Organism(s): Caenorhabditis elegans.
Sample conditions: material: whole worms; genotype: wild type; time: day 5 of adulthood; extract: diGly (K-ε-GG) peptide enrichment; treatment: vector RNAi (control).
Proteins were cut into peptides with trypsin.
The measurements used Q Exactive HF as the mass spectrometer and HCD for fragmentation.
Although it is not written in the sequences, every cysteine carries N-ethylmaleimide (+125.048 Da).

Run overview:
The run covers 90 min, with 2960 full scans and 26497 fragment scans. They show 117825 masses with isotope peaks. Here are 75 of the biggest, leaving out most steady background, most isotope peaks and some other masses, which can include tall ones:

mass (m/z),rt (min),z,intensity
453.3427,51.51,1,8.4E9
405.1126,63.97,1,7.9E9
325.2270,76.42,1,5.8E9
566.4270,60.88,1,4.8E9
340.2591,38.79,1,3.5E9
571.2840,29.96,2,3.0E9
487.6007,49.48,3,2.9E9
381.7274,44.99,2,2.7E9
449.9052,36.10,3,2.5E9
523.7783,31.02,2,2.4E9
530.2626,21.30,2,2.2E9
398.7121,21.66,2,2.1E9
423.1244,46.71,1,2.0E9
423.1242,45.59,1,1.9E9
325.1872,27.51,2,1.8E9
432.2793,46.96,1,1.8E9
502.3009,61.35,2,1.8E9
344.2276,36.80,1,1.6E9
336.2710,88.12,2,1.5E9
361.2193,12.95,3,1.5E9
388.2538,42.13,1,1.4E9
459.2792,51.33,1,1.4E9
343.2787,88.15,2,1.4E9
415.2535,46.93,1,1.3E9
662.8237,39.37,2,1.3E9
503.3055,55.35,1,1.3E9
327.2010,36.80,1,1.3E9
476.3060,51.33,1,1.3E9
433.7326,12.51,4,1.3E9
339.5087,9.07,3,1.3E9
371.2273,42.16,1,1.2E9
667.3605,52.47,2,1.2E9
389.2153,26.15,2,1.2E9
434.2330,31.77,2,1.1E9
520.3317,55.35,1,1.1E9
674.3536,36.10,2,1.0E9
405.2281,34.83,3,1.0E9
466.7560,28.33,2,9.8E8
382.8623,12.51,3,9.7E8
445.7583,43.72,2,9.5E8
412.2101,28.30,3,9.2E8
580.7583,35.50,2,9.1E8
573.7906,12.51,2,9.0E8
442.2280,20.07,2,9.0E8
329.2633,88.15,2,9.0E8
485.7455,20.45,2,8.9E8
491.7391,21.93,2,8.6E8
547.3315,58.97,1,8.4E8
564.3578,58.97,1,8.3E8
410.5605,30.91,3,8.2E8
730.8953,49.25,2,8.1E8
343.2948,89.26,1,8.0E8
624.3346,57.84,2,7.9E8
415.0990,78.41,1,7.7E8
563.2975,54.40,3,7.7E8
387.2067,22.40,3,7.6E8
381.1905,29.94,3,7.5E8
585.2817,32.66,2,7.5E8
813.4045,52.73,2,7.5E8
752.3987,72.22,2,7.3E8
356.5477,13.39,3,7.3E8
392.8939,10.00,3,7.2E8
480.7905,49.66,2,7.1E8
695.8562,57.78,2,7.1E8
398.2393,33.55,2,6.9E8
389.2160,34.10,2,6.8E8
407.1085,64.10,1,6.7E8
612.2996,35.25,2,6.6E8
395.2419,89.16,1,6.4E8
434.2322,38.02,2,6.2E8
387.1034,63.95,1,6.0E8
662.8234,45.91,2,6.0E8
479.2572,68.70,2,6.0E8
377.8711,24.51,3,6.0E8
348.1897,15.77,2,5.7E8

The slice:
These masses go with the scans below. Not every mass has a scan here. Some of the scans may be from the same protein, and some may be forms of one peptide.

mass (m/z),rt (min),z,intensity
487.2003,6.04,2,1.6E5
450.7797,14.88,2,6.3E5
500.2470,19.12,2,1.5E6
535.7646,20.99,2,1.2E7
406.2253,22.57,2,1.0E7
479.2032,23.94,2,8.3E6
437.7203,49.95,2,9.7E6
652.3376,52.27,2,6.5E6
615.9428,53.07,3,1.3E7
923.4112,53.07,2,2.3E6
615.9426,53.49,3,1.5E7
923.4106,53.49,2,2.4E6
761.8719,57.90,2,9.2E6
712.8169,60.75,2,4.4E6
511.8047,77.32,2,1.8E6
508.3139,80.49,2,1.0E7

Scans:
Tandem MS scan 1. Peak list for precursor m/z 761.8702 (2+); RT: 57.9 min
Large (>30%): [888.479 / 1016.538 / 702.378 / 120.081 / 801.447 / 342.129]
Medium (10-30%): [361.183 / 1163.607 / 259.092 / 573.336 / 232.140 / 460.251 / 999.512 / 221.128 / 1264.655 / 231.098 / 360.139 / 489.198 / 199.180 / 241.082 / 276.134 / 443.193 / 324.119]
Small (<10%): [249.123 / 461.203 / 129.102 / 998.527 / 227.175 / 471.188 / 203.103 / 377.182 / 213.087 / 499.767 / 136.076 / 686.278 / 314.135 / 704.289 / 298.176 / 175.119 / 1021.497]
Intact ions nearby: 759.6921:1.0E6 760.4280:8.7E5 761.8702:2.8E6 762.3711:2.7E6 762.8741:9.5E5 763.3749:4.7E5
Shortlist:
* EETFQSVELVEGR: near certain
Ions assigned:
175.119 → y1+
232.140 → y2+
361.183 → y3+
460.251 → y4+
573.336 → y5+
702.378 → y6+
801.447 → y7+
888.479 → y8+
1016.538 → y9+
1163.607 → y10+
1264.655 → y11+
259.092 → b2+
360.139 → b3+
998.527 → y9-H2O+
999.512 → y9-NH3+
499.767 → y9-H2O++
241.082 → b2-H2O+
342.129 → b3-H2O+
489.198 → b4-H2O+
704.289 → b6-H2O+
231.098 → a2+
221.128 → internal TF-CO
249.123 → internal TF
276.134 → internal FQ
377.182 → internal TFQ
120.081 → F immonium

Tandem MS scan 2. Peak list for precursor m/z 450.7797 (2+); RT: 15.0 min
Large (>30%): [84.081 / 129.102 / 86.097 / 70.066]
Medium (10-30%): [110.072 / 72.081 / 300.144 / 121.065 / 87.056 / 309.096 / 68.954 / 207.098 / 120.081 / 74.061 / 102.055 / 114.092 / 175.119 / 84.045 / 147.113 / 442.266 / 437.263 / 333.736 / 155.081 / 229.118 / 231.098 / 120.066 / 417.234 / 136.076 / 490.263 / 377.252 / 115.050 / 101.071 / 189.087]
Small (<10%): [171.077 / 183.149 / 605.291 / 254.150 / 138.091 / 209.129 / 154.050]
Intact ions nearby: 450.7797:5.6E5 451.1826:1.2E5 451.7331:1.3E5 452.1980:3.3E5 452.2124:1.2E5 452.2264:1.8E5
Shortlist:
* KVQKPIST: toss-up
Ions assigned:
120.066 → y1+
207.098 → y2+
417.234 → y4+
102.055 → y1-H2O+
189.087 → y2-H2O+
442.266 → prec-NH3++
70.066 → P immonium
72.081 → V immonium
74.061 → T immonium
84.045 → Q-NH3 immonium
84.081 → K-NH3 immonium
86.097 → L/I immonium
101.071 → Q immonium

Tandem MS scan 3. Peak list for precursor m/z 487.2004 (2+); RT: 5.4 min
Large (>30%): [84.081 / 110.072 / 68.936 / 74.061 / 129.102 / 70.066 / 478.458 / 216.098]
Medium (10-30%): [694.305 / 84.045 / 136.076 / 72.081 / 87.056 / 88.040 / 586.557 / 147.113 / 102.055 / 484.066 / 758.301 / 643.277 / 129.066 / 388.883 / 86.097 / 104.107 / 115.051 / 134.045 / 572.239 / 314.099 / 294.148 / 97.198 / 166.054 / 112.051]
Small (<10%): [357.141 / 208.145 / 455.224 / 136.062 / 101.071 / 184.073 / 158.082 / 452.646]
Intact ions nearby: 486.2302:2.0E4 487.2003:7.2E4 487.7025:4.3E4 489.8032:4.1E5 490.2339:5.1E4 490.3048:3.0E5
Shortlist:
* TNDADYM[+15.9949]K: near certain
Ions assigned:
147.113 → y1+
294.148 → y2+
572.239 → y4+
643.277 → y5+
758.301 → y6+
216.098 → b2+
129.102 → y1-H2O+
694.305 → y6-CH4SO+
314.099 → b3-NH3+
74.061 → a1+
84.081 → K-NH3 immonium
87.056 → N immonium
88.040 → D immonium
136.076 → Y immonium

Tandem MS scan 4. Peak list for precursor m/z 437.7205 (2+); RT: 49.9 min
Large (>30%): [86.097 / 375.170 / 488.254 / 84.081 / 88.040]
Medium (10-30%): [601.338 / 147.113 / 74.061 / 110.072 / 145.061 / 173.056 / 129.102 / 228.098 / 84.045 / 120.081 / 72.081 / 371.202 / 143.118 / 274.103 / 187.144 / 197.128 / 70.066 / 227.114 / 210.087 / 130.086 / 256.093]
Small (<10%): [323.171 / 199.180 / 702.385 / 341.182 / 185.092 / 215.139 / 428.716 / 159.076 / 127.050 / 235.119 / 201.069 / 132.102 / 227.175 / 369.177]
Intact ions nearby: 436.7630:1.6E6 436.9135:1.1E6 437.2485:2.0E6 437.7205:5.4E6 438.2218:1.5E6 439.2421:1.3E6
Shortlist:
* DGTLLCK: near certain
Ions assigned:
147.113 → y1+
375.170 → y2+
488.254 → y3+
601.338 → y4+
702.385 → y5+
173.056 → b2+
274.103 → b3+
129.102 → y1-H2O+
130.086 → y1-NH3+
371.202 → y6-H2O++
256.093 → b3-H2O+
369.177 → b4-H2O+
88.040 → a1+
145.061 → a2+
428.716 → prec-H2O++
159.076 → internal GT
187.144 → internal TL-CO
197.128 → internal TL-H2O
199.180 → internal LL-CO
215.139 → internal TL
227.175 → internal LL
74.061 → T immonium
84.081 → K-NH3 immonium
86.097 → L/I immonium

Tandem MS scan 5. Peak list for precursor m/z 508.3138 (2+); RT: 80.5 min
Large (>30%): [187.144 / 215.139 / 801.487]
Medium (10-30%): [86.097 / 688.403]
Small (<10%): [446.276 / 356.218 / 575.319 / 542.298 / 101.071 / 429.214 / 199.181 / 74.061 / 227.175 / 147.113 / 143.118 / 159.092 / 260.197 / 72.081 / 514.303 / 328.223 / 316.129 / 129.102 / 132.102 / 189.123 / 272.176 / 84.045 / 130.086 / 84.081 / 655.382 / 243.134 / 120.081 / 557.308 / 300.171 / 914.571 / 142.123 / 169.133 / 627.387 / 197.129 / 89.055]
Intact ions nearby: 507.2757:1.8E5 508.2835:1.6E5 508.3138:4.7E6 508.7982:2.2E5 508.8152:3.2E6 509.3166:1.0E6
Shortlist:
* TLLLEWIK: near certain
Ions assigned:
147.113 → y1+
260.197 → y2+
446.276 → y3+
575.319 → y4+
688.403 → y5+
801.487 → y6+
914.571 → y7+
215.139 → b2+
328.223 → b3+
129.102 → y1-H2O+
130.086 → y1-NH3+
557.308 → y4-H2O+
197.129 → b2-H2O+
74.061 → a1+
187.144 → a2+
199.181 → internal LL-CO
227.175 → internal LL
243.134 → internal LE
272.176 → internal WI-CO
300.171 → internal WI
316.129 → internal EW
356.218 → internal LLE
429.214 → internal LEW
542.298 → internal LLEW
84.045 → E-H2O immonium
84.081 → K-NH3 immonium
86.097 → L/I immonium
159.092 → W immonium

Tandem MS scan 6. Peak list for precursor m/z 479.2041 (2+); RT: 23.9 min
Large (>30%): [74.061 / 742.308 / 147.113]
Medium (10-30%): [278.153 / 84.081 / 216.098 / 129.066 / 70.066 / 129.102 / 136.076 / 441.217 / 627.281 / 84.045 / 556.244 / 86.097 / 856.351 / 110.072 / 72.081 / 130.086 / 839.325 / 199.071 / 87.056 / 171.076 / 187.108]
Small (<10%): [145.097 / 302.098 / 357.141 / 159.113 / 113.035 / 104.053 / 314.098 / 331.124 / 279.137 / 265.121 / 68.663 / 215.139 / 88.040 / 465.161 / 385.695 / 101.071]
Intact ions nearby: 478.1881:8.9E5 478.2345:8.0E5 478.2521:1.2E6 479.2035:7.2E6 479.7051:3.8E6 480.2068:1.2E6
Compared with scan 3, the neutral mass is about 15.99 Da lighter. Recurring here: scan 3's b2+ and y1+. Moved by the same mass: that scan's y2+ to 278.153, y4+ to 556.244, y5+ to 627.281, y6+ to 742.308.
Shortlist:
* TNDADYMK: near certain
Ions assigned:
147.113 → y1+
278.153 → y2+
441.217 → y3+
556.244 → y4+
627.281 → y5+
742.308 → y6+
856.351 → y7+
216.098 → b2+
331.124 → b3+
129.102 → y1-H2O+
130.086 → y1-NH3+
839.325 → y7-NH3+
199.071 → b2-NH3+
314.098 → b3-NH3+
74.061 → a1+
302.098 → internal DAD
465.161 → internal DADY
84.081 → K-NH3 immonium
87.056 → N immonium
88.040 → D immonium
104.053 → M immonium
136.076 → Y immonium

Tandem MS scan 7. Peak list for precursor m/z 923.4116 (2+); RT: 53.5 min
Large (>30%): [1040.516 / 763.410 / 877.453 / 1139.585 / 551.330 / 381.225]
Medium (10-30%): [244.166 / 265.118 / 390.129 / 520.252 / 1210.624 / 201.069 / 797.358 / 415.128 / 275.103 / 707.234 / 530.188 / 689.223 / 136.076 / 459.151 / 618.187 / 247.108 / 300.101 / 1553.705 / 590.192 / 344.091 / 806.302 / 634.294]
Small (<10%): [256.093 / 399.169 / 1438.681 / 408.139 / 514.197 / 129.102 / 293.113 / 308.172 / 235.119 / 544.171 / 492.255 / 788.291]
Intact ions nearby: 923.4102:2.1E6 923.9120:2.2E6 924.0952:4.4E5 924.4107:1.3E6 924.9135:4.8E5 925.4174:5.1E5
Shortlist:
* EYDCAVYNPDGIHPK: near certain
Ions assigned:
244.166 → y2+
381.225 → y3+
551.330 → y5+
763.410 → y7+
877.453 → y8+
1040.516 → y9+
1139.585 → y10+
1210.624 → y11+
1438.681 → y12+
1553.705 → y13+
293.113 → b2+
408.139 → b3+
707.234 → b5+
806.302 → b6+
129.102 → y1-H2O+
275.103 → b2-H2O+
390.129 → b3-H2O+
618.187 → b4-H2O+
689.223 → b5-H2O+
788.291 → b6-H2O+
265.118 → a2+
235.119 → internal HP
300.101 → internal CA
308.172 → internal GIH
344.091 → internal DC
399.169 → internal CAV
415.128 → internal DCA
514.197 → internal DCAV
520.252 → internal PDGIH
136.076 → Y immonium

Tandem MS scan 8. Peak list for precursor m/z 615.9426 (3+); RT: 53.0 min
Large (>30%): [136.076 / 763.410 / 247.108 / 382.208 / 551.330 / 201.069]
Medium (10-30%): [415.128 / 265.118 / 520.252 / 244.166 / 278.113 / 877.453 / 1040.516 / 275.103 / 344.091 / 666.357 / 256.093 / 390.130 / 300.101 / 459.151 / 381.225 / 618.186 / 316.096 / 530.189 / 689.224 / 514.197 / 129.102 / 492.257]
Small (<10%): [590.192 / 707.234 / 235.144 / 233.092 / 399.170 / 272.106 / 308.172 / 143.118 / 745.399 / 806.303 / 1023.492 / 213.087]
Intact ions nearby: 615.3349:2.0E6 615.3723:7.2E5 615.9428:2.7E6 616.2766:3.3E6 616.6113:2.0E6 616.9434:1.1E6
The same neutral mass as scan 7, in a different charge state. The peaks in common include scan 7's b5+, b6+, y2+, y3+, y5+, y7+, y8+ and y9+.
Shortlist:
* EYDCAVYNPDGIHPK: near certain
Ions assigned:
244.166 → y2+
381.225 → y3+
551.330 → y5+
666.357 → y6+
763.410 → y7+
382.208 → y7++
877.453 → y8+
1040.516 → y9+
707.234 → b5+
806.303 → b6+
129.102 → y1-H2O+
745.399 → y7-H2O+
1023.492 → y9-NH3+
275.103 → b2-H2O+
390.130 → b3-H2O+
618.186 → b4-H2O+
689.224 → b5-H2O+
265.118 → a2+
213.087 → internal PD
272.106 → internal CA-CO
278.113 → internal YN
300.101 → internal CA
308.172 → internal GIH
316.096 → internal DC-CO
344.091 → internal DC
399.170 → internal CAV
415.128 → internal DCA
514.197 → internal DCAV
520.252 → internal PDGIH
136.076 → Y immonium

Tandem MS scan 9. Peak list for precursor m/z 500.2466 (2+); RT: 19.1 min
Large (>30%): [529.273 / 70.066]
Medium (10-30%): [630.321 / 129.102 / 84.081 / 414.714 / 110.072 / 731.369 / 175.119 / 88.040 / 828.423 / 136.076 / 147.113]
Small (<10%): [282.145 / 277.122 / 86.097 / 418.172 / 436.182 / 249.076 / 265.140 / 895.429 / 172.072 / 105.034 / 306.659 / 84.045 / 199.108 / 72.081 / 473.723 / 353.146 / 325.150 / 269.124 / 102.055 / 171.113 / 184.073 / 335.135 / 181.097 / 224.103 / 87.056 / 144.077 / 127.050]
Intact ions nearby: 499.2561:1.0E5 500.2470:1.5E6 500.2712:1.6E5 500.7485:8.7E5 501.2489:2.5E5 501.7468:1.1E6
Shortlist:
* NGPTTPAADR: near certain
Ions assigned:
175.119 → y1+
529.273 → y5+
265.140 → y5++
630.321 → y6+
731.369 → y7+
828.423 → y8+
414.714 → y8++
172.072 → b2+
269.124 → b3+
306.659 → y6-H2O++
353.146 → b4-NH3+
87.056 → a1+
144.077 → a2+
171.113 → internal PT-CO
181.097 → internal PT-H2O
199.108 → internal PT
70.066 → P immonium
88.040 → D immonium

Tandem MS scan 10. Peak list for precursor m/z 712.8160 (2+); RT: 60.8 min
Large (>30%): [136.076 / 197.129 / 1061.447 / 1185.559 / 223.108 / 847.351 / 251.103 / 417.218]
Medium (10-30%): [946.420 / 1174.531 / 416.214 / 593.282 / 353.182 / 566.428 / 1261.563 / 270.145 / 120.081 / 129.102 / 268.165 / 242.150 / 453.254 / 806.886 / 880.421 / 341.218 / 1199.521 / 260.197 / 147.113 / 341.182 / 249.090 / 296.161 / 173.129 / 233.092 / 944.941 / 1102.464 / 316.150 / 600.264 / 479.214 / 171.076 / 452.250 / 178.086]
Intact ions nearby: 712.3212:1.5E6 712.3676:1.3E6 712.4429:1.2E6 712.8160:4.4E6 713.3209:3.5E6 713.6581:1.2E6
Shortlist:
* YSLDVCEDEVK: near certain
Ions assigned:
147.113 → y1+
847.351 → y6+
946.420 → y7+
1061.447 → y8+
1174.531 → y9+
1261.563 → y10+
251.103 → b2+
479.214 → b4+
129.102 → y1-H2O+
233.092 → b2-H2O+
223.108 → a2+
316.150 → internal SLD
136.076 → Y immonium

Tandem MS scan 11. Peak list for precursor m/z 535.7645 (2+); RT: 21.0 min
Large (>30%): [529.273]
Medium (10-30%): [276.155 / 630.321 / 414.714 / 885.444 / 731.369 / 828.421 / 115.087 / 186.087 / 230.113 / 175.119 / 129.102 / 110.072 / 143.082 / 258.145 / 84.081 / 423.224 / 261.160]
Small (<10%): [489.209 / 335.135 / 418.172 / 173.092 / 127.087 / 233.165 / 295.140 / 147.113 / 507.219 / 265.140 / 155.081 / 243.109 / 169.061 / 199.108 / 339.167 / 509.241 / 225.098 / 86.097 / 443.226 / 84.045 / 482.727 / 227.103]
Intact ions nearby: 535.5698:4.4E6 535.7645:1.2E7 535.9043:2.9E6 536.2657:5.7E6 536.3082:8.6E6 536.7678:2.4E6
Relative to scan 9, the neutral mass is about 71.04 Da heavier. The peaks in common include that scan's y1+, y5+, y5++, y6+, y7+, y8+ and y8++. Moved by the same mass: that scan's b2+ to 243.109 (b3+ here).
Shortlist:
* ANGPTTPAADR: near certain
Ions assigned:
175.119 → y1+
529.273 → y5+
265.140 → y5++
630.321 → y6+
731.369 → y7+
828.421 → y8+
414.714 → y8++
885.444 → y9+
443.226 → y9++
186.087 → b2+
243.109 → b3+
169.061 → b2-NH3+
225.098 → b3-H2O+
115.087 → internal AA-CO
127.087 → internal GP-CO
143.082 → internal AA
155.081 → internal GP
199.108 → internal PT

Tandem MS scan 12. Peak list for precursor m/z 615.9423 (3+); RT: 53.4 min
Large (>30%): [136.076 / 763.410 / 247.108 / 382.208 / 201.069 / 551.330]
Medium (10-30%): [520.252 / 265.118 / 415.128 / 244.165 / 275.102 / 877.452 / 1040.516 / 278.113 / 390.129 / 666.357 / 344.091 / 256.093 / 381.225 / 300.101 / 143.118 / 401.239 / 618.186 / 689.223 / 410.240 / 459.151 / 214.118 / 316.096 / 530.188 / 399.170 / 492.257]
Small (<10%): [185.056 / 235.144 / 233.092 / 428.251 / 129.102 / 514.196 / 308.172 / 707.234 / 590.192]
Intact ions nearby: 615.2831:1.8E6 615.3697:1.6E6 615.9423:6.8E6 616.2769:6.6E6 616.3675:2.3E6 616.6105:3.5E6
Same precursor as scan 8 and at about the same time. Shared peaks include that scan's y2+, y3+, y5+, y6+, y7+, y7++, y8+ and y9+.
Shortlist:
* EYDCAVYNPDGIHPK: near certain
Ions assigned:
244.165 → y2+
381.225 → y3+
551.330 → y5+
666.357 → y6+
763.410 → y7+
382.208 → y7++
877.452 → y8+
1040.516 → y9+
707.234 → b5+
129.102 → y1-H2O+
275.102 → b2-H2O+
390.129 → b3-H2O+
618.186 → b4-H2O+
689.223 → b5-H2O+
265.118 → a2+
278.113 → internal YN
300.101 → internal CA
308.172 → internal GIH
316.096 → internal DC-CO
344.091 → internal DC
399.170 → internal CAV
415.128 → internal DCA
514.196 → internal DCAV
520.252 → internal PDGIH
136.076 → Y immonium

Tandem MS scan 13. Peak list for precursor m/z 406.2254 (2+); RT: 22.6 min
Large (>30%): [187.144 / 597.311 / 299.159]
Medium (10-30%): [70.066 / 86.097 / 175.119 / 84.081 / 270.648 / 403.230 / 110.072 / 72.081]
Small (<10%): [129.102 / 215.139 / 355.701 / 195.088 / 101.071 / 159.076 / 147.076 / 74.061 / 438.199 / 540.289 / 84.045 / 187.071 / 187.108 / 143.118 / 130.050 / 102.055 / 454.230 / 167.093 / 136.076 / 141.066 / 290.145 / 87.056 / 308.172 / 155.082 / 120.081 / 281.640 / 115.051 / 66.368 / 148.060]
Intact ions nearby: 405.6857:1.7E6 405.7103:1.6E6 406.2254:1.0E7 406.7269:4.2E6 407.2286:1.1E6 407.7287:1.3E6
Shortlist:
* TIGHLDR: near certain
Ions assigned:
175.119 → y1+
290.145 → y2+
403.230 → y3+
540.289 → y4+
270.648 → y4++
597.311 → y5+
299.159 → y5++
355.701 → y6++
215.139 → b2+
74.061 → a1+
187.144 → a2+
167.093 → internal GH-CO
195.088 → internal GH
308.172 → internal IGH
86.097 → L/I immonium
110.072 → H immonium

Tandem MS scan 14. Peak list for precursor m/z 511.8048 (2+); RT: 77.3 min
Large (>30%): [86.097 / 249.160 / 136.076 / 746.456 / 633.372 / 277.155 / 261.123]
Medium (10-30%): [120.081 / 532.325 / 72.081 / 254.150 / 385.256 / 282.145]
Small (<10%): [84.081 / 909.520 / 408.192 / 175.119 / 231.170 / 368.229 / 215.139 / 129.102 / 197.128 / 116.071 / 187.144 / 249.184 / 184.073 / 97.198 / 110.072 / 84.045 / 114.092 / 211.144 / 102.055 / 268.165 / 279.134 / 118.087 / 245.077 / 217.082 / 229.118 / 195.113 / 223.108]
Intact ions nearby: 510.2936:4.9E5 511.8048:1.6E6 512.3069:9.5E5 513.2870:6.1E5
Shortlist:
* LYITFPIR: near certain
Ions assigned:
175.119 → y1+
385.256 → y3+
532.325 → y4+
633.372 → y5+
746.456 → y6+
909.520 → y7+
277.155 → b2+
368.229 → y3-NH3+
249.160 → a2+
187.144 → internal IT-CO
197.128 → internal IT-H2O
211.144 → internal PI
215.139 → internal IT
86.097 → L/I immonium
120.081 → F immonium
136.076 → Y immonium

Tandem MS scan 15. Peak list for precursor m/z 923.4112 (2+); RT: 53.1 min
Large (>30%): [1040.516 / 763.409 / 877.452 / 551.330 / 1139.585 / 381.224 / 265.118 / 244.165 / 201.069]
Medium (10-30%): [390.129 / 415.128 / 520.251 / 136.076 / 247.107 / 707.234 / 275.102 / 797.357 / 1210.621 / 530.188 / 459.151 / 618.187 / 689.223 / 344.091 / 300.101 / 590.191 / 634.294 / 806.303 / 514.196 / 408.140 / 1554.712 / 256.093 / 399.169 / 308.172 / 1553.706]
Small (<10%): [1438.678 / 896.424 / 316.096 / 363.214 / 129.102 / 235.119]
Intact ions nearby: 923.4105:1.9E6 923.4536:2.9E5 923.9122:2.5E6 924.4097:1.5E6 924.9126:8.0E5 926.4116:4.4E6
The same precursor as scan 7 and at about the same time. The peaks in common include scan 7's y5+, y7+, y8+, y9+, y10+, y11+, y12+ and y13+.
Shortlist:
* EYDCAVYNPDGIHPK: near certain
Ions assigned:
244.165 → y2+
381.224 → y3+
551.330 → y5+
763.409 → y7+
877.452 → y8+
1040.516 → y9+
1139.585 → y10+
1210.621 → y11+
1438.678 → y12+
1553.706 → y13+
408.140 → b3+
707.234 → b5+
806.303 → b6+
129.102 → y1-H2O+
363.214 → y3-H2O+
275.102 → b2-H2O+
390.129 → b3-H2O+
618.187 → b4-H2O+
689.223 → b5-H2O+
265.118 → a2+
235.119 → internal HP
300.101 → internal CA
308.172 → internal GIH
316.096 → internal DC-CO
344.091 → internal DC
399.169 → internal CAV
415.128 → internal DCA
514.196 → internal DCAV
520.251 → internal PDGIH
136.076 → Y immonium
1554.712 → y13+ iso1

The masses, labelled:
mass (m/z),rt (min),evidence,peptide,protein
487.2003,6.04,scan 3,TNDADYM[+15.9949]K,gdh-1
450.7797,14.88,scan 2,KVQKPIST (uncertain),"cpn-3, if the peptide is right"
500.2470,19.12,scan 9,NGPTTPAADR,gdh-1
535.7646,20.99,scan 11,ANGPTTPAADR,gdh-1
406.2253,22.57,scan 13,TIGHLDR,gdh-1
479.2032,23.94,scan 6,TNDADYMK,gdh-1
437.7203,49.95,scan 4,DGTLLCK,cpn-3
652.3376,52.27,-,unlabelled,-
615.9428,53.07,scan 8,EYDCAVYNPDGIHPK,gdh-1
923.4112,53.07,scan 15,EYDCAVYNPDGIHPK,gdh-1
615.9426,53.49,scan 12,EYDCAVYNPDGIHPK,gdh-1
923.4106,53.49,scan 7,EYDCAVYNPDGIHPK,gdh-1
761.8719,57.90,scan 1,EETFQSVELVEGR,cpn-3
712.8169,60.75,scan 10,YSLDVCEDEVK,gdh-1
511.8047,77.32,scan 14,LYITFPIR,gdh-1
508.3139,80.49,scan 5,TLLLEWIK,cpn-3

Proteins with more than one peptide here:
- Scans 1, 4 and 5: 3 peptides of Calponin-homology (CH) domain-containing protein (cpn-3, O01542). These scans cover residues 28-35, 57-63 and 104-116 of its 142 residues. Scan 2 may belong here too.
- Scans 3, 6, 7, 8, 9, 10, 11, 12, 13, 14 and 15: 7 peptides of Glutamate dehydrogenase (gdh-1, Q23621). These scans cover residues 94-101, 130-140, 221-227, 262-269, 310-324 and 385-395 of its 536 residues.